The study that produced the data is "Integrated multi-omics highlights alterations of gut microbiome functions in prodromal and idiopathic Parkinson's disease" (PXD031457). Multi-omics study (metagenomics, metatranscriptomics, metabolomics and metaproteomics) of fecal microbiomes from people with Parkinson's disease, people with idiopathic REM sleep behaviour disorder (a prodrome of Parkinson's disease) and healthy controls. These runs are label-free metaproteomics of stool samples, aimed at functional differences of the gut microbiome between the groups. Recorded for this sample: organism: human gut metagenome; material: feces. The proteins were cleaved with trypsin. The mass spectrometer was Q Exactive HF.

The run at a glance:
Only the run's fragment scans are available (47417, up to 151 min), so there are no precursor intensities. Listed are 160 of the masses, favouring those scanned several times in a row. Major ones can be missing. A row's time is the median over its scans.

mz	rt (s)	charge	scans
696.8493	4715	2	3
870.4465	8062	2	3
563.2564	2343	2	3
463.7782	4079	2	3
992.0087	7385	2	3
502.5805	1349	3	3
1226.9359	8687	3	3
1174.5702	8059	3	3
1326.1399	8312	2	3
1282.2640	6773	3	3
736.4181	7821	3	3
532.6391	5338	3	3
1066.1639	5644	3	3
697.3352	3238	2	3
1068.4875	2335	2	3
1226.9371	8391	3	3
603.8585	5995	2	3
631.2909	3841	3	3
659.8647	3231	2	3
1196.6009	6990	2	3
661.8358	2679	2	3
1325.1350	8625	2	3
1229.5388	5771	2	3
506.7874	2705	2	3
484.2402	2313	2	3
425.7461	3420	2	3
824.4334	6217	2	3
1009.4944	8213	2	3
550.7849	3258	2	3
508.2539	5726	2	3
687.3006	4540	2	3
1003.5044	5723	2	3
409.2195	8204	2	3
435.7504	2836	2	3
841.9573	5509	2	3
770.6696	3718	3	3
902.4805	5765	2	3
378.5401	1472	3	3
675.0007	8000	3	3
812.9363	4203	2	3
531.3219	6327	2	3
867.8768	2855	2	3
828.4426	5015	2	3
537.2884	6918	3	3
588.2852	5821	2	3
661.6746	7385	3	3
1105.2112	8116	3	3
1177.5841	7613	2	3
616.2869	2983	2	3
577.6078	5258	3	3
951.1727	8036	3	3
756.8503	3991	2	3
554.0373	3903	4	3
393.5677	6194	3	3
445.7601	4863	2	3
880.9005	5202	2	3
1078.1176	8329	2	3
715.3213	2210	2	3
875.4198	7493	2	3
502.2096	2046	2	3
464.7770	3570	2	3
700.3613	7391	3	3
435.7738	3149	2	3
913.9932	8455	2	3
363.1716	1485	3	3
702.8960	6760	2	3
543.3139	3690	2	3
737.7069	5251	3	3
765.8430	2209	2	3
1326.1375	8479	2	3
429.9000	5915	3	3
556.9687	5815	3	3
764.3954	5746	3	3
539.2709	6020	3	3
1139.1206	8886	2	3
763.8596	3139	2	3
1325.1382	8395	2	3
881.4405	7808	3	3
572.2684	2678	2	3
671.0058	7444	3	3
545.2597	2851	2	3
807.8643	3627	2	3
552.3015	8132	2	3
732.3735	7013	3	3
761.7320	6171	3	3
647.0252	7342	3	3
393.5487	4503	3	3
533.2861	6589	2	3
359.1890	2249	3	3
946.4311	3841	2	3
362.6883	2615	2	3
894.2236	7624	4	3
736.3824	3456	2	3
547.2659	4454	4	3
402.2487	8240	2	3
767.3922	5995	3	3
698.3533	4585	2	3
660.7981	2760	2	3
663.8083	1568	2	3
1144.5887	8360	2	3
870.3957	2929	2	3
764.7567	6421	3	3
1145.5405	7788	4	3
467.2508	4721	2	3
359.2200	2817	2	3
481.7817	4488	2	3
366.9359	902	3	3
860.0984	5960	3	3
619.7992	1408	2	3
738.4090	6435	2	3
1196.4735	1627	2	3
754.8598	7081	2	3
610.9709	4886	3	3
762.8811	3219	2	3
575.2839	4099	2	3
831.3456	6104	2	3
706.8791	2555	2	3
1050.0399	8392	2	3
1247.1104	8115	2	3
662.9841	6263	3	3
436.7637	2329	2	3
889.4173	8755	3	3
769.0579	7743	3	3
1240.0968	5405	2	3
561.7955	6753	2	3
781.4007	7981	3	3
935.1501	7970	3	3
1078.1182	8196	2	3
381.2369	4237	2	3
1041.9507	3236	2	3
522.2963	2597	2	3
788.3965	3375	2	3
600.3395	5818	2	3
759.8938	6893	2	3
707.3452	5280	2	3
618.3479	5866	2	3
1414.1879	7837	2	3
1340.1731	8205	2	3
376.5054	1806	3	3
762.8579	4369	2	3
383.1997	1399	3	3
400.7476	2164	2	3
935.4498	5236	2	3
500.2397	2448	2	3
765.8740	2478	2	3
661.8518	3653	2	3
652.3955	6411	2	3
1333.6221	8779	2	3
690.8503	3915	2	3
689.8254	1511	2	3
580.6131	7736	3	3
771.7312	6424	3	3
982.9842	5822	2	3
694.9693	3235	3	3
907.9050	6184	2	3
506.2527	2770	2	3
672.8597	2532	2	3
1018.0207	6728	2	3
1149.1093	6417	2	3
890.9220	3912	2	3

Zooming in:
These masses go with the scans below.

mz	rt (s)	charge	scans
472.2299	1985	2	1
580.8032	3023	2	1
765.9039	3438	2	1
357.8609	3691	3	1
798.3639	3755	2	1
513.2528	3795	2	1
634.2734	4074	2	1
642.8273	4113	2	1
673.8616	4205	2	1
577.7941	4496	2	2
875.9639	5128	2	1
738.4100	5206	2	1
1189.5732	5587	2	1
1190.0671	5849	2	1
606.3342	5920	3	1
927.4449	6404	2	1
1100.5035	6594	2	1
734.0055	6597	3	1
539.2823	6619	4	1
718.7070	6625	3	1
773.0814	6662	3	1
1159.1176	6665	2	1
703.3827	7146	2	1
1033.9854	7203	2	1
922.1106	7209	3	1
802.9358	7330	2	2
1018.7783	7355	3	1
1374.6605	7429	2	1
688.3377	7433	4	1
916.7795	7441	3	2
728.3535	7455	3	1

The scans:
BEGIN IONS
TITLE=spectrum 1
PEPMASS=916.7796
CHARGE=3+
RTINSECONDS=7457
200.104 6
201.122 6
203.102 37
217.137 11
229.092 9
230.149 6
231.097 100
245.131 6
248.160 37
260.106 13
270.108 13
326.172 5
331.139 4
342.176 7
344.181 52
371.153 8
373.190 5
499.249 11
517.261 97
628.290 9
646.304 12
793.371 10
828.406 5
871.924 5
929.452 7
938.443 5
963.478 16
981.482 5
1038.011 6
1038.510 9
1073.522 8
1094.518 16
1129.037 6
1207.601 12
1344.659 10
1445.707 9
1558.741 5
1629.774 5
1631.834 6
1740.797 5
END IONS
Top hit: TELMQASLDQSVTHLMGLFEPGDTK
Reliability: 99%
Peak annotations: 200.10 [int(QA)] | 201.12 [int(SL)] | 203.10 [a2] | 217.14 [int(LM-CO)] | 230.15 [y2-H2O] | 231.10 [b2] | 245.13 [int(LM)] | 248.16 [y2] | 260.11 [int(MQ)] | 270.11 [int(PGD)] | 326.17 [b3-H2O] | 344.18 [b3] | 371.15 [int(PGDT)] | 373.19 [int(LMQ)] | 499.25 [y5-H2O] | 517.26 [y5] | 628.29 [y6-H2O] | 646.30 [y6] | 793.37 [y7] | 871.92 [y16-NH3++] | 963.48 [y9] | 1038.01 [y19++] | 1038.51 [y19++ isotope] | 1073.52 [y20++] | 1094.52 [y10] | 1129.04 [y21-NH3++] | 1207.60 [y11] | 1344.66 [y12] | 1445.71 [y13]

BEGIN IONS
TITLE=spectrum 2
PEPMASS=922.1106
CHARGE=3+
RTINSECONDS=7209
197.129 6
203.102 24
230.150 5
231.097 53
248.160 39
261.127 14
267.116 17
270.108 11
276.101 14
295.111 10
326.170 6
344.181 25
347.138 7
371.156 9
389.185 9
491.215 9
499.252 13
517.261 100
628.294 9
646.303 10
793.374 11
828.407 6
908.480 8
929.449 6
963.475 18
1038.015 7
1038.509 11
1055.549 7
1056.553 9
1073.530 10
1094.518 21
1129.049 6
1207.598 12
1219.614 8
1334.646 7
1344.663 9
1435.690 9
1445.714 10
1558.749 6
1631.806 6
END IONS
Relative to scan 1, this peptide measures about 15.99 Da heavier. Recurring here: that scan's y7, y9, y10, y11, y12, y13, y19++ and y20++.
Top hit: TELM(ox)QASLDQSVTHLMGLFEPGDTK
Reliability: 99%
Peak annotations: 203.10 [a2] | 230.15 [y2-H2O] | 231.10 [b2] | 248.16 [y2] | 261.13 [int(LM(ox))] | 270.11 [int(PGD)] | 276.10 [int(M(ox)Q)] | 326.17 [b3-H2O] | 344.18 [b3] | 347.14 [int(M(ox)QA)] | 371.16 [int(PGDT)] | 389.19 [int(LM(ox)Q)] | 491.22 [b4] | 499.25 [y5-H2O] | 517.26 [y5] | 628.29 [y6-H2O] | 646.30 [y6] | 793.37 [y7] | 963.48 [y9] | 1038.02 [y19++] | 1038.51 [y19++ isotope] | 1073.53 [y20++] | 1094.52 [y10] | 1129.05 [y21-NH3++] | 1207.60 [y11] | 1344.66 [y12] | 1445.71 [y13] | 1631.81 [y15]

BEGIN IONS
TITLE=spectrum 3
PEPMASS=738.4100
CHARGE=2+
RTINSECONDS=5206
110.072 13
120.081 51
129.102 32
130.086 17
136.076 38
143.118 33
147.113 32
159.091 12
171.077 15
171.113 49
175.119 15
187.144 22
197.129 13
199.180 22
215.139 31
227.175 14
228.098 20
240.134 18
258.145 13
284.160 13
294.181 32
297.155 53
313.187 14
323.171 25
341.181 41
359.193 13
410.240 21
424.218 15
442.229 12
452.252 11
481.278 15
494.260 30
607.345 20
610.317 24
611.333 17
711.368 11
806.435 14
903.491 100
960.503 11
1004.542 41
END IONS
Top hit: LGSTLTPAQLAEFK
Reliability: 99%
Peak annotations: 120.08 [imm(F)] | 129.10 [y1-H2O] | 130.09 [y1-NH3] | 143.12 [a2] | 147.11 [y1] | 171.11 [b2] | 187.14 [int(TL-CO)] | 197.13 [int(TL-H2O)] | 215.14 [int(TL)] | 240.13 [b3-H2O] | 258.15 [b3] | 294.18 [y2] | 297.16 [int(PAQ)] | 313.19 [int(AQL)] | 341.18 [b4-H2O] | 359.19 [b4] | 410.24 [int(PAQL)] | 442.23 [int(QLAE)] | 452.25 [y8++] | 481.28 [int(PAQLA)] | 494.26 [y4] | 607.35 [y5] | 610.32 [int(PAQLAE)] | 806.44 [y7] | 903.49 [y8] | 1004.54 [y9]

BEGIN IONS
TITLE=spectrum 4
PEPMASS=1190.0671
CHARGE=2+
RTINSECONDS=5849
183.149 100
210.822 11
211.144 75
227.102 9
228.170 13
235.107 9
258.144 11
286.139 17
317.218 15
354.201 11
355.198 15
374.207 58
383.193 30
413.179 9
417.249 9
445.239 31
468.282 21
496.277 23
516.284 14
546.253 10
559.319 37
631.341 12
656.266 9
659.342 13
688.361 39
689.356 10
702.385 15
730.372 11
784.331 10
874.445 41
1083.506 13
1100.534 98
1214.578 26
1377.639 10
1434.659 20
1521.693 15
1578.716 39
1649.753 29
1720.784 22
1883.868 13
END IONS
Top hit: N(deam)GLPIYAAGSGYNPEWENQGIK
Reliability: 95%
Peak annotations: 183.15 [int(LP-CO)] | 211.14 [int(LP)] | 227.10 [int(PE)] | 235.11 [int(YA)] | 258.14 [a3] | 286.14 [b3] | 317.22 [y3] | 355.20 [a4] | 374.21 [int(PIY)] | 383.19 [b4] | 413.18 [int(PEW)] | 468.28 [a5] | 496.28 [b5] | 516.28 [int(PIYAA)] | 559.32 [y5] | 631.34 [a6] | 656.27 [int(PEWEN)] | 659.34 [b6] | 688.36 [y6] | 702.39 [a7] | 730.37 [b7] | 874.45 [y7] | 1083.51 [y9-NH3] | 1100.53 [y9] | 1214.58 [y10] | 1377.64 [y11] | 1434.66 [y12] | 1521.69 [y13] | 1578.72 [y14] | 1649.75 [y15] | 1720.78 [y16] | 1883.87 [y17]

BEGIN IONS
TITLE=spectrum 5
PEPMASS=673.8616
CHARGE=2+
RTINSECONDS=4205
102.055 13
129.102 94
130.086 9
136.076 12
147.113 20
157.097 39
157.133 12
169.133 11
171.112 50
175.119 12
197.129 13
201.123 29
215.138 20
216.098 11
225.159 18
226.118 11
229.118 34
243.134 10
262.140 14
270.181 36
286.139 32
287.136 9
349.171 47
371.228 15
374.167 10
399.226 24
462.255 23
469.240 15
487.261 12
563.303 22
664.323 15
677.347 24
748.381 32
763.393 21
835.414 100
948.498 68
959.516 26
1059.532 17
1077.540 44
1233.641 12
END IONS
Top hit: LGVELSANTLSDK
Reliability: 99%
Peak annotations: 102.06 [imm(E)] | 129.10 [y1-H2O] | 130.09 [y1-NH3] | 147.11 [y1] | 157.10 [int(GV)] | 171.11 [b2] | 197.13 [int(TL-H2O)] | 201.12 [int(LS)] | 215.14 [int(TL)] | 216.10 [int(NT)] | 229.12 [int(VE)] | 243.13 [int(EL)] | 262.14 [y2] | 270.18 [b3] | 286.14 [int(GVE)] | 287.14 [int(ANT)] | 349.17 [y3] | 371.23 [a4] | 374.17 [int(SANT)] | 399.23 [b4] | 462.26 [y4] | 563.30 [y5] | 677.35 [y6] | 748.38 [y7] | 835.41 [y8] | 948.50 [y9] | 1059.53 [y10-H2O] | 1077.54 [y10] | 1233.64 [y12]

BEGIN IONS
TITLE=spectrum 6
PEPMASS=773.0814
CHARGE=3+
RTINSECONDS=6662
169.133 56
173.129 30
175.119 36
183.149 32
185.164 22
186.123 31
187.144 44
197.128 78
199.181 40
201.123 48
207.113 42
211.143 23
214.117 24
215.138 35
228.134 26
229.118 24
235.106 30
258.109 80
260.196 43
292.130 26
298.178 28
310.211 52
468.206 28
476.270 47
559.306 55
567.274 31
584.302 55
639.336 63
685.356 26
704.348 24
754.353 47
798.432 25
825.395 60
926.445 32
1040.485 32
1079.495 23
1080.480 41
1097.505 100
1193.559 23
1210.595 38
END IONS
Top hit: AADLNVITPVLIGNTADYSEIK
Reliability: 99%
Peak annotations: 169.13 [int(PV-CO)] | 186.12 [int(NV-CO)] | 187.14 [int(IT-CO)] | 197.13 [int(PV)] | 201.12 [int(DL-CO)] | 214.12 [int(NV)] | 215.14 [int(IT)] | 228.13 [int(LN)] | 229.12 [int(DL)] | 258.11 [b3] | 260.20 [y2] | 310.21 [int(PVL)] | 468.21 [b5-NH3] | 476.27 [y4] | 567.27 [b6-NH3] | 584.30 [b6] | 639.34 [y5] | 754.35 [y6] | 798.43 [b8] | 825.40 [y7] | 926.45 [y8] | 1040.49 [y9] | 1079.50 [y10-H2O] | 1080.48 [y10-NH3] | 1097.51 [y10] | 1193.56 [y11-NH3] | 1210.60 [y11]

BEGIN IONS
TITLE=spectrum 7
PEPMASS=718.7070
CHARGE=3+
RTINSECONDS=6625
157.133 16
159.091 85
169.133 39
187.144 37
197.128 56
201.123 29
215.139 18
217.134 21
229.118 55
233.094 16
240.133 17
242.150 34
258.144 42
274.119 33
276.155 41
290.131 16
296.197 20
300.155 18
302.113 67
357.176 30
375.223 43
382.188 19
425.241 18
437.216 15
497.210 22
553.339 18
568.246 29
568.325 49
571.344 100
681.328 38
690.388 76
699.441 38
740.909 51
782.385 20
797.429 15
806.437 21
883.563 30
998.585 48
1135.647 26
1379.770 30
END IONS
Top hit: GALDWMTPFHDAIKPVVEK
Reliability: 99%
Peak annotations: 159.09 [imm(W)] | 169.13 [int(PV-CO)] | 197.13 [int(PV)] | 201.12 [int(LD-CO)] | 229.12 [int(LD)] | 233.09 [int(MT)] | 242.15 [b3] | 258.14 [y2-H2O] | 274.12 [int(DW-CO)] | 276.16 [y2] | 296.20 [int(PVV)] | 300.16 [int(ALD)] | 302.11 [int(DW)] | 357.18 [b4] | 375.22 [y3] | 382.19 [int(PFH)] | 425.24 [int(PVVE)] | 437.22 [int(HDAI)] | 553.34 [y5-H2O] | 568.33 [y10++] | 571.34 [y5] | 690.39 [y12++] | 699.44 [y6] | 740.91 [y13++] | 797.43 [y14-H2O++] | 806.44 [y14++] | 883.56 [y8] | 998.59 [y9] | 1135.65 [y10] | 1379.77 [y12]

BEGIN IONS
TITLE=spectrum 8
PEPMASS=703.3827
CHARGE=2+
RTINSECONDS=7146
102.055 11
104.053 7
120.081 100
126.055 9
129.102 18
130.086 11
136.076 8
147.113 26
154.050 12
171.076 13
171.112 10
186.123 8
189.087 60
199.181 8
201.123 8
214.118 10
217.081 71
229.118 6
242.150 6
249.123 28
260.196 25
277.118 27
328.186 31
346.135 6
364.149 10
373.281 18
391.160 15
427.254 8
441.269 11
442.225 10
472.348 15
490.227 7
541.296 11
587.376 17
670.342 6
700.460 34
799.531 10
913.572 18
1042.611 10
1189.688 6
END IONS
Top hit: SEFENVIDVILK
Reliability: 99%
Peak annotations: 102.06 [imm(E)] | 120.08 [imm(F)] | 129.10 [y1-H2O] | 130.09 [y1-NH3] | 147.11 [y1] | 186.12 [int(NV-CO)] | 189.09 [a2] | 201.12 [int(ID-CO)] | 214.12 [int(NV)] | 217.08 [b2] | 229.12 [int(ID)] | 249.12 [int(EF-CO)] | 260.20 [y2] | 277.12 [int(EF)] | 328.19 [int(VID)] | 346.14 [b3-H2O] | 364.15 [b3] | 373.28 [y3] | 391.16 [int(FEN)] | 427.25 [int(VIDV)] | 441.27 [int(IDVI)] | 472.35 [y4] | 490.23 [int(FENV)] | 587.38 [y5] | 700.46 [y6] | 799.53 [y7] | 913.57 [y8] | 1042.61 [y9] | 1189.69 [y10]

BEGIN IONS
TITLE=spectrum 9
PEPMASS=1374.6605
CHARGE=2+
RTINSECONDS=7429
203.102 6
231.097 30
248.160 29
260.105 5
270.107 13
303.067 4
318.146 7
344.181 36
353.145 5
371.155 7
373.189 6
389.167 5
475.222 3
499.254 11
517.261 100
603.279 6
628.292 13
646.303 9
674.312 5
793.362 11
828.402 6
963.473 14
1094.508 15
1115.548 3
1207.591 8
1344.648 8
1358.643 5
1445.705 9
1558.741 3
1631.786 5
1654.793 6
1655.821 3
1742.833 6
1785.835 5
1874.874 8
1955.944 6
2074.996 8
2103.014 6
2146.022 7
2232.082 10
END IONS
Same neutral mass as scan 1, in a different charge state and at about the same time. Recurring here: that scan's y5, y6, y7, y9, y10, y11, y12 and y13.
Top hit: TELMQASLDQSVTHLMGLFEPGDTK
Reliability: 99%
Peak annotations: 203.10 [a2] | 231.10 [b2] | 248.16 [y2] | 260.11 [int(MQ)] | 270.11 [int(PGD)] | 344.18 [b3] | 371.16 [int(PGDT)] | 373.19 [int(LMQ)] | 475.22 [b4] | 499.25 [y5-H2O] | 517.26 [y5] | 603.28 [b5] | 628.29 [y6-H2O] | 646.30 [y6] | 674.31 [b6] | 793.36 [y7] | 963.47 [y9] | 1094.51 [y10] | 1207.59 [y11] | 1344.65 [y12] | 1445.71 [y13] | 1631.79 [y15] | 1654.79 [b15] | 1742.83 [y16-NH3] | 1785.84 [b16] | 1874.87 [y17] | 1955.94 [b18] | 2075.00 [y19] | 2103.01 [b19] | 2146.02 [y20] | 2232.08 [b20]

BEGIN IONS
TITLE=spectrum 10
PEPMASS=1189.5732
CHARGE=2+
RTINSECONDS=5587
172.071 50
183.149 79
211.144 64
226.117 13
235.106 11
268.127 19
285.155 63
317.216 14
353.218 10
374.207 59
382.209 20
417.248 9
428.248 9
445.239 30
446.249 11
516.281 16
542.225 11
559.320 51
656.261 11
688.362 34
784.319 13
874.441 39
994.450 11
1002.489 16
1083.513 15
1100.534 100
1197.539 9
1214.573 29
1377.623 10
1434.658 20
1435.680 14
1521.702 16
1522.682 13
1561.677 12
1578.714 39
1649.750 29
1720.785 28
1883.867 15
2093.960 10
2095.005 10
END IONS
Relative to scan 4, this peptide measures about 0.99 Da lighter. Shared peaks include scan 4's y10, y11, y12, y13, y14, y15, y16 and y17. Moved by the same mass: that scan's b3 to 285.16, b4 to 382.21.
Top hit: NGLPIYAAGSGYNPEWENQGIK
Reliability: 99%
Peak annotations: 172.07 [b2] | 183.15 [int(LP-CO)] | 211.14 [int(LP)] | 235.11 [int(YA)] | 268.13 [b3-NH3] | 285.16 [b3] | 317.22 [y3] | 374.21 [int(PIY)] | 382.21 [b4] | 428.25 [y4-NH3] | 516.28 [int(PIYAA)] | 542.23 [int(PEWE)] | 559.32 [y5] | 656.26 [int(PEWEN)] | 688.36 [y6] | 784.32 [int(PEWENQ)] | 874.44 [y7] | 1083.51 [y9-NH3] | 1100.53 [y9] | 1197.54 [y10-NH3] | 1214.57 [y10] | 1377.62 [y11] | 1434.66 [y12] | 1521.70 [y13] | 1561.68 [y14-NH3] | 1578.71 [y14] | 1649.75 [y15] | 1720.79 [y16] | 1883.87 [y17] | 2093.96 [y19]

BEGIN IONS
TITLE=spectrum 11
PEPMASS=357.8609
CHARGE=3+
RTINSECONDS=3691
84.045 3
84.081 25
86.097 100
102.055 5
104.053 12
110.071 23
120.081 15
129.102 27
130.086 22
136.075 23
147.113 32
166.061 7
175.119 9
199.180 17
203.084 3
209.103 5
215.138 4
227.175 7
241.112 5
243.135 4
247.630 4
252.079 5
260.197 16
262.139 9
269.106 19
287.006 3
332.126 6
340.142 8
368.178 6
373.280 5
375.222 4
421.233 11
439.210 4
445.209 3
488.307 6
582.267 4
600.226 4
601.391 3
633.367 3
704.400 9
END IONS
Top hit: VMHAMELLK
Reliability: 99%
Peak annotations: 84.05 [imm(E-H2O)] | 84.08 [imm(K-NH3)] | 86.10 [imm(L/I)] | 102.06 [imm(E)] | 104.05 [imm(M)] | 110.07 [imm(H)] | 129.10 [y1-H2O] | 130.09 [y1-NH3] | 147.11 [y1] | 199.18 [int(LL-CO)] | 203.08 [int(AM)] | 209.10 [int(HA)] | 215.14 [int(EL-CO)] | 227.18 [int(LL)] | 241.11 [int(MH-CO)] | 243.14 [int(EL)] | 260.20 [y2] | 269.11 [int(MH)] | 332.13 [int(AME)] | 340.14 [int(MHA)] | 368.18 [b3] | 373.28 [y3] | 421.23 [y7++] | 439.21 [b4] | 445.21 [int(AMEL)] | 633.37 [y5] | 704.40 [y6]

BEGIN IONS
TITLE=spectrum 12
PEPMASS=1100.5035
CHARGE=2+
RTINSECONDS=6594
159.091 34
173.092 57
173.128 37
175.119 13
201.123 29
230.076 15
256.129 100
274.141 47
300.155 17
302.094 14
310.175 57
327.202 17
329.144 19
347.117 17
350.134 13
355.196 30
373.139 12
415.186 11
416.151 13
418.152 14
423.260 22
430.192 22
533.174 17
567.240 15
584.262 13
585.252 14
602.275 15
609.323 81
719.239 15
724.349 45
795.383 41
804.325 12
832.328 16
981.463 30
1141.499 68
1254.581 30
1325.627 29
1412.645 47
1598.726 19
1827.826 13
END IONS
Top hit: TATVNDWSAIC(cam)WADGEIYK
Reliability: 99%
Peak annotations: 159.09 [imm(W)] | 173.09 [b2] | 173.13 [int(TV-CO)] | 201.12 [int(TV)] | 230.08 [int(ND)] | 256.13 [b3-H2O] | 274.14 [b3] | 300.16 [int(GEI)] | 310.18 [y2] | 329.14 [int(VND)] | 347.12 [int(C(cam)W)] | 355.20 [b4-H2O] | 418.15 [int(C(cam)WA)] | 423.26 [y3] | 430.19 [int(TVND)] | 584.26 [b6-H2O] | 585.25 [b6-NH3] | 602.28 [b6] | 609.32 [y5] | 724.35 [y6] | 795.38 [y7] | 981.46 [y8] | 1141.50 [y9] | 1254.58 [y10] | 1325.63 [y11] | 1412.65 [y12] | 1598.73 [y13]

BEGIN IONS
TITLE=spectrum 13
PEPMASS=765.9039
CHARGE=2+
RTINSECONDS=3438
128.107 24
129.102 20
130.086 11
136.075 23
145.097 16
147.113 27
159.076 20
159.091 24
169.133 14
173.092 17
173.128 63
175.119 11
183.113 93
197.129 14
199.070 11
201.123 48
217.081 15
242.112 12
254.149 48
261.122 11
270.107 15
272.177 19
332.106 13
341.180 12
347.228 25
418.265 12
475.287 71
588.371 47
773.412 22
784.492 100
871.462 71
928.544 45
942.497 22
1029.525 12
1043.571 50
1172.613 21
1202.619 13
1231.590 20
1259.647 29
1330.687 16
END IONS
Top hit: VTASEDGSPVIGASIK
Reliability: 99%
Peak annotations: 129.10 [y1-H2O] | 130.09 [y1-NH3] | 145.10 [int(TA-CO)] | 147.11 [y1] | 159.08 [int(AS)] | 169.13 [int(PV-CO)] | 173.09 [int(TA)] | 173.13 [a2] | 183.11 [b2-H2O] | 197.13 [int(PV)] | 199.07 [int(SE-H2O)] | 201.12 [b2] | 217.08 [int(SE)] | 242.11 [int(GSP)] | 254.15 [b3-H2O] | 332.11 [int(SED)] | 341.18 [b4-H2O] | 347.23 [y3] | 418.27 [y4] | 475.29 [y5] | 588.37 [y6] | 784.49 [y8] | 928.54 [y10] | 1043.57 [y11] | 1172.61 [y12] | 1259.65 [y13] | 1330.69 [y14]

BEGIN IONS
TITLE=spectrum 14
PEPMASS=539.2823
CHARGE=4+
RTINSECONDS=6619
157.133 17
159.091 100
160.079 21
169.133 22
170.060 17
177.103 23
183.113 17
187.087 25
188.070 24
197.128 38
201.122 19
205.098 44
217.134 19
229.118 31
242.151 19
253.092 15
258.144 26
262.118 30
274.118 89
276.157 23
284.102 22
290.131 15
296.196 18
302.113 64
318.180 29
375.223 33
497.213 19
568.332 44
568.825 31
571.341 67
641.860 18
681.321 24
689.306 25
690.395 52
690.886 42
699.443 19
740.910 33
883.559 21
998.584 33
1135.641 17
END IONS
The same neutral mass as scan 7, in a different charge state and at about the same time. The peaks in common include that scan's y5, y6, y8, y9, y10, y10++, y12++ and y13++.
Top hit: GALDWMTPFHDAIKPVVEK
Reliability: 99%
Peak annotations: 159.09 [imm(W)] | 169.13 [int(PV-CO)] | 197.13 [int(PV)] | 201.12 [int(LD-CO)] | 229.12 [int(LD)] | 242.15 [b3] | 253.09 [int(HD)] | 258.14 [y2-H2O] | 274.12 [int(DW-CO)] | 276.16 [y2] | 296.20 [int(PVV)] | 302.11 [int(DW)] | 375.22 [y3] | 497.21 [int(PFHD)] | 568.33 [y10++] | 571.34 [y5] | 641.86 [y11++] | 690.40 [y12++] | 699.44 [y6] | 740.91 [y13++] | 883.56 [y8] | 998.58 [y9] | 1135.64 [y10]

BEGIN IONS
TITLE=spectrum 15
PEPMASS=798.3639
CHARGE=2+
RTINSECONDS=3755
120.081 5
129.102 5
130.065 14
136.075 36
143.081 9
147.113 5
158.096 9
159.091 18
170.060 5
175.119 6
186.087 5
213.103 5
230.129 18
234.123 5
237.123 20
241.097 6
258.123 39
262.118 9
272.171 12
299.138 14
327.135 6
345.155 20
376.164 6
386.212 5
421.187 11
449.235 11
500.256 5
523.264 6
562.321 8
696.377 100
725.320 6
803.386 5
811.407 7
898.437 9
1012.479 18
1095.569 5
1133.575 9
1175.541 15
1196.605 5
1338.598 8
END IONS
Top hit: WAYYNSDPVNNPR
Reliability: 99%
Peak annotations: 136.08 [imm(Y)] | 159.09 [imm(W)] | 175.12 [y1] | 230.13 [a2] | 258.12 [b2] | 272.17 [y2] | 299.14 [int(YY-CO)] | 327.14 [int(YY)] | 386.21 [y3] | 421.19 [b3] | 500.26 [y4] | 696.38 [y6] | 811.41 [y7] | 898.44 [y8] | 1012.48 [y9] | 1175.54 [y10] | 1338.60 [y11]
Probably co-isolated: AAANATGYDVVLGTGSK/2 at m/z 797.91, with 143.08 [b2] | 147.11 [y1] | 449.24 [y5] | 562.32 [y6] | 1095.57 [y11] | 1196.61 [y12]

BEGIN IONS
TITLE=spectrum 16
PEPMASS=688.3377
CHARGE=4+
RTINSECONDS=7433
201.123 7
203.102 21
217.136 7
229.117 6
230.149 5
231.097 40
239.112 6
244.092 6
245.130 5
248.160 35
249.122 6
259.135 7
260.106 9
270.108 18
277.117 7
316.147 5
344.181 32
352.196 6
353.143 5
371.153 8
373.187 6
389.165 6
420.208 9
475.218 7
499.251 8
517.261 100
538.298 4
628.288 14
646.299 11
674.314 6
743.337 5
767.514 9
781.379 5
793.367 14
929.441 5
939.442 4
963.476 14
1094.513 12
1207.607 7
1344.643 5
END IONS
Top hit: TELMQASLDQSVTHLMGLFEPGDTK as its M+2 isotope
Reliability: 99%
Peak annotations: 201.12 [int(SL)] | 203.10 [a2] | 217.14 [int(LM-CO)] | 229.12 [int(LD)] | 230.15 [y2-H2O] | 231.10 [b2] | 239.11 [int(TH)] | 244.09 [int(DQ)] | 245.13 [int(LM)] | 248.16 [y2] | 249.12 [int(FE-CO)] | 259.14 [y5++] | 260.11 [int(MQ)] | 270.11 [int(PGD)] | 277.12 [int(FE)] | 316.15 [int(SLD)] | 344.18 [b3] | 352.20 [int(THL)] | 371.15 [int(PGDT)] | 373.19 [int(LMQ)] | 420.21 [y4] | 475.22 [b4] | 499.25 [y5-H2O] | 517.26 [y5] | 628.29 [y6-H2O] | 646.30 [y6] | 674.31 [b6] | 743.34 [b7-H2O] | 793.37 [y7] | 929.44 [y17-NH3++] | 963.48 [y9] | 1094.51 [y10] | 1207.61 [y11] | 1344.64 [y12]

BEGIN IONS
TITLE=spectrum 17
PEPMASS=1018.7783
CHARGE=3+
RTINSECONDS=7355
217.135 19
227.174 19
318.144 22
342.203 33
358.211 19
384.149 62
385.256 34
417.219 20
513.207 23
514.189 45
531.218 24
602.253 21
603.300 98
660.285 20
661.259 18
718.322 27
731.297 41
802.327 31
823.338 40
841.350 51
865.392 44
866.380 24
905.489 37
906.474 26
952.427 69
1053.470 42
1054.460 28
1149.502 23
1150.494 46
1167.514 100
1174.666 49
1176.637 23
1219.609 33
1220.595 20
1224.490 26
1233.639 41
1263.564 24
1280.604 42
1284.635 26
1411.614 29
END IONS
Top hit: QWTDFYPNGDFAEAMLNTSFDWNGAR as its M+1 isotope
Reliability: 90%
Peak annotations: 384.15 [int(PNGD)] | 417.22 [y4] | 513.21 [b4-H2O] | 514.19 [b4-NH3] | 531.22 [b4] | 602.25 [int(PNGDFA)] | 603.30 [y5] | 661.26 [b5-NH3] | 718.32 [y6] | 823.34 [b6-H2O] | 841.35 [b6] | 865.39 [y7] | 952.43 [y8] | 1053.47 [y9] | 1149.50 [y10-H2O] | 1150.49 [y10-NH3] | 1167.51 [y10] | 1224.49 [b10] | 1263.56 [y11-NH3] | 1280.60 [y11]

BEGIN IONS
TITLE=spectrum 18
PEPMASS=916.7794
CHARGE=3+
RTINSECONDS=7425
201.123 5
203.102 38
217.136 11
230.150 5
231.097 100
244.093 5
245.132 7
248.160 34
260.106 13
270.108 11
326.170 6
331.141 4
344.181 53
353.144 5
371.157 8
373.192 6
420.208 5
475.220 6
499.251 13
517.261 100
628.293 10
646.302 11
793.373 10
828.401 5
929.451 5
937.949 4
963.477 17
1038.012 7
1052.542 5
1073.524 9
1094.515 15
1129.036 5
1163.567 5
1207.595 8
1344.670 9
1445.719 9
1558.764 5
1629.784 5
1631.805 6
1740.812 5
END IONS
Same precursor as scan 1. The peaks in common include that scan's y7, y9, y10, y11, y12, y13, y19++ and y20++.
Top hit: TELMQASLDQSVTHLMGLFEPGDTK
Reliability: 99%
Peak annotations: 201.12 [int(SL)] | 203.10 [a2] | 217.14 [int(LM-CO)] | 230.15 [y2-H2O] | 231.10 [b2] | 244.09 [int(DQ)] | 245.13 [int(LM)] | 248.16 [y2] | 260.11 [int(MQ)] | 270.11 [int(PGD)] | 326.17 [b3-H2O] | 331.14 [int(MQA)] | 344.18 [b3] | 371.16 [int(PGDT)] | 373.19 [int(LMQ)] | 420.21 [y4] | 475.22 [b4] | 499.25 [y5-H2O] | 517.26 [y5] | 628.29 [y6-H2O] | 646.30 [y6] | 793.37 [y7] | 937.95 [y17++] | 963.48 [y9] | 1038.01 [y19++] | 1073.52 [y20++] | 1094.52 [y10] | 1129.04 [y21-NH3++] | 1207.60 [y11] | 1344.67 [y12] | 1445.72 [y13] | 1631.81 [y15]

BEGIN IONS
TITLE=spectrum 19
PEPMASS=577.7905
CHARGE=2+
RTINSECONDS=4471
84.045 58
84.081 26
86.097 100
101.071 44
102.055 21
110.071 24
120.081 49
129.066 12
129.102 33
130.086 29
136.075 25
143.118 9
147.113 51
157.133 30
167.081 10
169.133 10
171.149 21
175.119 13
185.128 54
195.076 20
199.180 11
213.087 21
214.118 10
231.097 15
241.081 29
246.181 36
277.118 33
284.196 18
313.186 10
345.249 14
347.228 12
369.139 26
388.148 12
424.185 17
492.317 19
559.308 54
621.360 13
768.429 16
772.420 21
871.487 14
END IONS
Top hit: EEQFEFVVK
Reliability: 99%
Peak annotations: 84.05 [imm(E-H2O)] | 84.08 [imm(K-NH3)] | 101.07 [imm(Q)] | 102.06 [a1] | 120.08 [imm(F)] | 129.10 [y1-H2O] | 130.09 [y1-NH3] | 147.11 [y1] | 231.10 [a2] | 241.08 [b2-H2O] | 246.18 [y2] | 345.25 [y3] | 369.14 [b3-H2O] | 424.19 [int(FEF)] | 492.32 [y4] | 621.36 [y5] | 768.43 [y6]

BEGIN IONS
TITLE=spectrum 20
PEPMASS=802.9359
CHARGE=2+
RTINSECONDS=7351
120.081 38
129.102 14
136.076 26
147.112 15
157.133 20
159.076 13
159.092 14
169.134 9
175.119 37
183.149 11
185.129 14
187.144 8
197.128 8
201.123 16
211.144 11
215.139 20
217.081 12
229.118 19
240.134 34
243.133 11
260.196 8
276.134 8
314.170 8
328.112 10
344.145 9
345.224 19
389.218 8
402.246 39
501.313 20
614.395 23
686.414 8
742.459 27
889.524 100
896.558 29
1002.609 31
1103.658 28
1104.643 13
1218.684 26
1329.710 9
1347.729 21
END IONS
Top hit: GTVEDTIFQLVGGIR
Reliability: 99%
Peak annotations: 120.08 [imm(F)] | 159.08 [b2] | 175.12 [y1] | 187.14 [int(TI-CO)] | 197.13 [int(TI-H2O)] | 201.12 [int(TV)] | 215.14 [int(TI)] | 217.08 [int(DT)] | 229.12 [int(VE)] | 240.13 [b3-H2O] | 276.13 [int(FQ)] | 344.15 [int(VED)] | 345.22 [y3] | 389.22 [int(IFQ)] | 402.25 [y4] | 501.31 [y5] | 614.40 [y6] | 742.46 [y7] | 889.52 [y8] | 1002.61 [y9] | 1103.66 [y10] | 1218.68 [y11] | 1329.71 [y12-H2O] | 1347.73 [y12]

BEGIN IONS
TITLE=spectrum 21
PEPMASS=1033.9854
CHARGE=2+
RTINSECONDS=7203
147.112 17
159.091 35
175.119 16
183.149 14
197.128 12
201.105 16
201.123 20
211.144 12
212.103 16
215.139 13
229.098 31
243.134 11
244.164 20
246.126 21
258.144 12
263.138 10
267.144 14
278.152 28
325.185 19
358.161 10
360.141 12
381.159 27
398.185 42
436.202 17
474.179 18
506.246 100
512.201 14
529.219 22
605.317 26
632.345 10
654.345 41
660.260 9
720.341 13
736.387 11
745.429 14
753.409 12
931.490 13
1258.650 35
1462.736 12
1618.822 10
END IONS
Top hit: MGGPMMGFPLNTLDVPMMK
Reliability: 90%
Peak annotations: 147.11 [y1] | 212.10 [int(GGP)] | 278.15 [y2] | 325.19 [int(PLN)] | 360.14 [int(PMM)] | 474.18 [b5] | 506.25 [y4] | 605.32 [y5] | 654.35 [int(PLNTLD)] | 720.34 [y6] | 1258.65 [y11] | 1462.74 [y13]

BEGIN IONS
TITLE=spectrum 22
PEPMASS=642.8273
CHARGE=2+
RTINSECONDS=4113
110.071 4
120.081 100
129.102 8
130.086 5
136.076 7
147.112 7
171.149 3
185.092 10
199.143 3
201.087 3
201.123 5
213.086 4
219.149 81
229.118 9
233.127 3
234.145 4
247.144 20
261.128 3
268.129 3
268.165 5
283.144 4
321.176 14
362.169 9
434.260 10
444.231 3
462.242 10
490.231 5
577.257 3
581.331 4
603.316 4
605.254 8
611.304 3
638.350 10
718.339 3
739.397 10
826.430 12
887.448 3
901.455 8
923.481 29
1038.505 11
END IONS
Top hit: FVDPSTGFISSK
Reliability: 99%
Peak annotations: 120.08 [imm(F)] | 129.10 [y1-H2O] | 130.09 [y1-NH3] | 147.11 [y1] | 185.09 [int(PS)] | 201.12 [int(IS)] | 213.09 [int(DP)] | 219.15 [a2] | 234.15 [y2] | 247.14 [b2] | 321.18 [y3] | 362.17 [b3] | 434.26 [y4] | 462.24 [y9++] | 490.23 [int(PSTGF)] | 581.33 [y5] | 603.32 [int(PSTGFI)] | 638.35 [y6] | 739.40 [y7] | 826.43 [y8] | 923.48 [y9] | 1038.51 [y10]

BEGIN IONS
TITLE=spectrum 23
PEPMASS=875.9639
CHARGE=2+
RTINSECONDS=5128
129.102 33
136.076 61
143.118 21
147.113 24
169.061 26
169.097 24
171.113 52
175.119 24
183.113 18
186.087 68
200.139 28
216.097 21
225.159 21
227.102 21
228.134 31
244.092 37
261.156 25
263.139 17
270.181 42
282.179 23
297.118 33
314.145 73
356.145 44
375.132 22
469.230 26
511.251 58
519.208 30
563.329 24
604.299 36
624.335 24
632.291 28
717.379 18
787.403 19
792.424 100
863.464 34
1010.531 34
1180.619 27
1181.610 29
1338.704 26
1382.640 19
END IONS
Top hit: GQQVSAGIFAPAISYNK
Reliability: 99%
Peak annotations: 129.10 [y1-H2O] | 136.08 [imm(Y)] | 143.12 [int(GI-CO)] | 147.11 [y1] | 169.06 [b2-NH3] | 169.10 [int(AP)] | 171.11 [int(GI)] | 186.09 [b2] | 200.14 [int(QV-CO)] | 216.10 [int(SAG)] | 228.13 [int(QV)] | 261.16 [y2] | 282.18 [int(PAI)] | 297.12 [b3-NH3] | 314.15 [b3] | 511.25 [y4] | 624.34 [y5] | 792.42 [y7] | 863.46 [y8] | 1010.53 [y9] | 1338.70 [y13]

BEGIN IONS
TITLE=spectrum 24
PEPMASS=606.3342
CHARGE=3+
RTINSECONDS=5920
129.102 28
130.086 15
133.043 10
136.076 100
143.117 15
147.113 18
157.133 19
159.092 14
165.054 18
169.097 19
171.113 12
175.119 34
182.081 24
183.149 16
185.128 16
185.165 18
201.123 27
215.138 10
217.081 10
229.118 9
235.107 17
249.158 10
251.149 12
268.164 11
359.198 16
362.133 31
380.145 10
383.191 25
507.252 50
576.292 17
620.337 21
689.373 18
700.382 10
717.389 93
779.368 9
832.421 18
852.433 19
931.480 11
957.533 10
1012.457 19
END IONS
Top hit: IASLGIYPAVDPLGSTSR
Reliability: 90%
Peak annotations: 136.08 [imm(Y)] | 143.12 [int(LG-CO)] | 157.13 [a2] | 169.10 [int(PA)] | 171.11 [int(LG)] | 175.12 [y1] | 185.13 [b2] | 201.12 [int(SL)] | 268.16 [int(PAV)] | 359.20 [y7++] | 383.19 [int(PAVD)] | 507.25 [y5] | 620.34 [y6] | 717.39 [y7] | 832.42 [y8] | 931.48 [y9]

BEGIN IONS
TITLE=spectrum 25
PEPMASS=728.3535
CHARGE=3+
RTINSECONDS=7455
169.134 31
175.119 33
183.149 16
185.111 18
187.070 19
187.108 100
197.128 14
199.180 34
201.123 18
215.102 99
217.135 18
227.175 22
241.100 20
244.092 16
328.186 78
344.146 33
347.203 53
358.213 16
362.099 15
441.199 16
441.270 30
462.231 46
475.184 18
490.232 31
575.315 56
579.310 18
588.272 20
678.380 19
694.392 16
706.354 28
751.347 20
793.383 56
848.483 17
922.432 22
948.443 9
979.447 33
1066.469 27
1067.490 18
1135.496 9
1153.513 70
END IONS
Top hit: DVLIIDDMISSGESMIDTAR as its M+2 isotope
Reliability: 99%
Peak annotations: 175.12 [y1] | 187.07 [int(GE)] | 187.11 [a2] | 199.18 [int(LI-CO)] | 201.12 [int(IS)] | 215.10 [b2] | 227.18 [int(LI)] | 328.19 [b3] | 344.15 [int(IDD)] | 347.20 [y3] | 362.10 [int(DDM)] | 441.27 [b4] | 462.23 [y4] | 475.18 [int(IDDM)] | 490.23 [y9++] | 575.32 [y5] | 706.35 [y6] | 793.38 [y7] | 922.43 [y8] | 979.45 [y9] | 1135.50 [y11-H2O] | 1153.51 [y11]

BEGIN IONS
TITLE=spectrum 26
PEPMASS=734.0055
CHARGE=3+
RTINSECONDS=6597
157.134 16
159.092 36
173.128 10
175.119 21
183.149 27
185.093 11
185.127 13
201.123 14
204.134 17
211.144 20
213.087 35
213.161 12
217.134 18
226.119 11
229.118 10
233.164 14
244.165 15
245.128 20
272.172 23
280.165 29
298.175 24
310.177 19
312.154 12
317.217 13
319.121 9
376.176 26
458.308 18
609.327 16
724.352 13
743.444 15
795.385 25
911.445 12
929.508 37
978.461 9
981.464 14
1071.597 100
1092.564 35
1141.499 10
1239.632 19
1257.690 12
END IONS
Same neutral mass as scan 12, in a different charge state and at about the same time. The peaks in common include that scan's y2, y5, y6, y7, y8 and y9.
Top hit: TATVNDWSAIC(cam)WADGEIYK
Reliability: 90%
Peak annotations: 159.09 [imm(W)] | 310.18 [y2] | 609.33 [y5] | 724.35 [y6] | 795.39 [y7] | 981.46 [y8] | 1141.50 [y9]

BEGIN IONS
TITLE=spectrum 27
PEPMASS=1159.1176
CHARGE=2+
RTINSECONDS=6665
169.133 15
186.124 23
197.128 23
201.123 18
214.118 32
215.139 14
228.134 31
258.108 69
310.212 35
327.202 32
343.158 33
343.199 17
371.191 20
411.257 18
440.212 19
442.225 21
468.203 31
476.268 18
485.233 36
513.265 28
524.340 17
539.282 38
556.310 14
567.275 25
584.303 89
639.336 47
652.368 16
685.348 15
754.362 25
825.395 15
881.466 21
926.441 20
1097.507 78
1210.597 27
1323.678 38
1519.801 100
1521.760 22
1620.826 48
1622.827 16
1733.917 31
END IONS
The same neutral mass as scan 6, at another charge and at about the same time. The peaks in common include scan 6's b6, y4, y5, y6, y7, y8, y10 and y11.
Top hit: AADLNVITPVLIGNTADYSEIK
Reliability: 99%
Peak annotations: 169.13 [int(PV-CO)] | 186.12 [int(NV-CO)] | 197.13 [int(PV)] | 214.12 [int(NV)] | 215.14 [int(IT)] | 228.13 [int(LN)] | 258.11 [b3] | 310.21 [int(PVL)] | 327.20 [int(LNV)] | 343.16 [int(DLN)] | 343.20 [a4] | 371.19 [b4] | 411.26 [int(VITP)] | 442.23 [int(DLNV)] | 468.20 [b5-NH3] | 476.27 [y4] | 485.23 [b5] | 556.31 [a6] | 567.28 [b6-NH3] | 584.30 [b6] | 639.34 [y5] | 754.36 [y6] | 825.40 [y7] | 926.44 [y8] | 1097.51 [y10] | 1210.60 [y11] | 1323.68 [y12] | 1519.80 [y14] | 1620.83 [y15] | 1733.92 [y16]

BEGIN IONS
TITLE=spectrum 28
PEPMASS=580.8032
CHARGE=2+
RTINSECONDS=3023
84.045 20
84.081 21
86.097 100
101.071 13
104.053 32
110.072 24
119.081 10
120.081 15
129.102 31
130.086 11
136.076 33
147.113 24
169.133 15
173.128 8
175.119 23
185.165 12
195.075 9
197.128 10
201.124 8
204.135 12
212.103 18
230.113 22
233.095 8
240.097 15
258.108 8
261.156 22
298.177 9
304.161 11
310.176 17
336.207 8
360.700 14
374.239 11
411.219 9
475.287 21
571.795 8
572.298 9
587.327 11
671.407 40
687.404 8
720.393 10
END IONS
Top hit: QEMTPVTLGGK
Reliability: 99%
Peak annotations: 84.05 [imm(E-H2O)] | 84.08 [imm(K-NH3)] | 86.10 [imm(L/I)] | 101.07 [a1] | 104.05 [imm(M)] | 129.10 [y1-H2O] | 130.09 [y1-NH3] | 147.11 [y1] | 169.13 [int(PV-CO)] | 173.13 [int(VT-CO)] | 197.13 [int(PV)] | 201.12 [int(VT)] | 204.14 [y2] | 230.11 [a2] | 233.10 [int(MT)] | 240.10 [b2-H2O] | 258.11 [b2] | 261.16 [y3] | 298.18 [int(TPV)] | 336.21 [y7++] | 374.24 [y4] | 475.29 [y5] | 571.80 [parent-H2O++] | 572.30 [parent-H2O++ isotope] | 671.41 [y7]

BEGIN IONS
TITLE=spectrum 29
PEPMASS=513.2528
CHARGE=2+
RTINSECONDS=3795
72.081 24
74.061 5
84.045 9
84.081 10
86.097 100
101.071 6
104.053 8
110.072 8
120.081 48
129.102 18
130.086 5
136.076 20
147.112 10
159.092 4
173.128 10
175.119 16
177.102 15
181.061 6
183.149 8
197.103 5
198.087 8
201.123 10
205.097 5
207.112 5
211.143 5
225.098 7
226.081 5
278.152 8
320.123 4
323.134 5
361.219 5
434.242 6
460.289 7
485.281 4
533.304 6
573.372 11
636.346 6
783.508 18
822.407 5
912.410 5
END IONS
Top hit: ISFEDGVMK
Reliability: 99%
Peak annotations: 72.08 [imm(V)] | 84.05 [imm(E-H2O)] | 84.08 [imm(K-NH3)] | 86.10 [imm(L/I)] | 104.05 [imm(M)] | 120.08 [imm(F)] | 129.10 [y1-H2O] | 130.09 [y1-NH3] | 147.11 [y1] | 173.13 [a2] | 201.12 [b2] | 278.15 [y2] | 434.24 [y4] | 912.41 [y8]

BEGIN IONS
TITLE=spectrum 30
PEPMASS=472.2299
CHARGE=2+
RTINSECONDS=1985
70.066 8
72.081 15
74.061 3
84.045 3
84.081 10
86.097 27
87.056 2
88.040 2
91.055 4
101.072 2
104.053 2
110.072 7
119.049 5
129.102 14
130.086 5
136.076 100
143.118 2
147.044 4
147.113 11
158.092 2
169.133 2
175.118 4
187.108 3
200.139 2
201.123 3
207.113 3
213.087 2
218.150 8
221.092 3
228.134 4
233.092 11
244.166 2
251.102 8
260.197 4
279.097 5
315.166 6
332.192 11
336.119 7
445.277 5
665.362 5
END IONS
Top hit: YDGYINAK
Reliability: 99%
Peak annotations: 84.08 [imm(K-NH3)] | 86.10 [imm(L/I)] | 87.06 [imm(N)] | 88.04 [imm(D)] | 129.10 [y1-H2O] | 130.09 [y1-NH3] | 136.08 [imm(Y)] | 147.11 [y1] | 200.14 [y2-H2O] | 201.12 [y2-NH3] | 218.15 [y2] | 221.09 [int(GY)] | 228.13 [int(IN)] | 251.10 [a2] | 279.10 [b2] | 315.17 [y3-NH3] | 332.19 [y3] | 336.12 [b3] | 445.28 [y4] | 665.36 [y6]

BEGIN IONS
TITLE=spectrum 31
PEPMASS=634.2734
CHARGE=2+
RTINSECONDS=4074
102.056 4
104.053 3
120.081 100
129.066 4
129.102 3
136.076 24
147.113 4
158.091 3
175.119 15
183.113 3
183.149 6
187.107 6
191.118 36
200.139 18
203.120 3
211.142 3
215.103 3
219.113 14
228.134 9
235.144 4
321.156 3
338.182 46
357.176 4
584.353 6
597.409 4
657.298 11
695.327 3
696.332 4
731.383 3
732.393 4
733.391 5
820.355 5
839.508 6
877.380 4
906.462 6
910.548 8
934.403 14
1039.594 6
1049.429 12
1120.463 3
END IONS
Top hit: FADGGYGFDYR
Reliability: 99%
Peak annotations: 120.08 [imm(F)] | 136.08 [imm(Y)] | 158.09 [y1-NH3] | 175.12 [y1] | 191.12 [a2] | 219.11 [b2] | 321.16 [y2-NH3] | 338.18 [y2] | 657.30 [y5] | 820.36 [y6] | 877.38 [y7] | 934.40 [y8] | 1049.43 [y9] | 1120.46 [y10]
Probably co-isolated: NLEAGANPIVLR/2 at m/z 633.86, with 228.13 [b2] | 357.18 [b3] | 597.41 [y5] | 839.51 [y8] | 910.55 [y9]

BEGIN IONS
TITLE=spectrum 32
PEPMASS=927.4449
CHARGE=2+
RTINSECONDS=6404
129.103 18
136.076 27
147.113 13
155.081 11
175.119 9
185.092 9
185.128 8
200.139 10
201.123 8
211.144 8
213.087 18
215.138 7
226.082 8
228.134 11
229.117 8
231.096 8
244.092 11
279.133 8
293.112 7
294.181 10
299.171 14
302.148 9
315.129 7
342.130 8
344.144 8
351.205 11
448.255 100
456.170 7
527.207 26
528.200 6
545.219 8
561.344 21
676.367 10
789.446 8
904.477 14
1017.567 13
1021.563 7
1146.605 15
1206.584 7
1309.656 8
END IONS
Top hit: unidentified

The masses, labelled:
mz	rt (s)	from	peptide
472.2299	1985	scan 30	YDGYINAK
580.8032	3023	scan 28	QEMTPVTLGGK
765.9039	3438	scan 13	VTASEDGSPVIGASIK
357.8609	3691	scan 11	VMHAMELLK
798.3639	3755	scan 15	WAYYNSDPVNNPR
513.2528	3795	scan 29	ISFEDGVMK
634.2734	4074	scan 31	FADGGYGFDYR
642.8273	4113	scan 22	FVDPSTGFISSK
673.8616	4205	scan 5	LGVELSANTLSDK
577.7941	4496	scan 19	EEQFEFVVK
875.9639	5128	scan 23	GQQVSAGIFAPAISYNK
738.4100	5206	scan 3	LGSTLTPAQLAEFK
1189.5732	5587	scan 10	NGLPIYAAGSGYNPEWENQGIK
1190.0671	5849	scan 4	N(deam)GLPIYAAGSGYNPEWENQGIK
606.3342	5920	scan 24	IASLGIYPAVDPLGSTSR
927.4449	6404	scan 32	unknown
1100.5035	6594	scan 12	TATVNDWSAIC(cam)WADGEIYK
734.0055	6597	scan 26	TATVNDWSAIC(cam)WADGEIYK
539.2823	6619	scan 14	GALDWMTPFHDAIKPVVEK
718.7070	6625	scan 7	GALDWMTPFHDAIKPVVEK
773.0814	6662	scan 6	AADLNVITPVLIGNTADYSEIK
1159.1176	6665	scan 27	AADLNVITPVLIGNTADYSEIK
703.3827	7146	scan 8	SEFENVIDVILK
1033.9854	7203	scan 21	MGGPMMGFPLNTLDVPMMK
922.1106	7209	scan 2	TELM(ox)QASLDQSVTHLMGLFEPGDTK
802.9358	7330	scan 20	GTVEDTIFQLVGGIR
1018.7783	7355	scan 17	QWTDFYPNGDFAEAMLNTSFDWNGAR as its M+1 isotope
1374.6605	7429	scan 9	TELMQASLDQSVTHLMGLFEPGDTK
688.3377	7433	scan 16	TELMQASLDQSVTHLMGLFEPGDTK as its M+2 isotope
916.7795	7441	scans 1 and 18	TELMQASLDQSVTHLMGLFEPGDTK
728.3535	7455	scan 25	DVLIIDDMISSGESMIDTAR as its M+2 isotope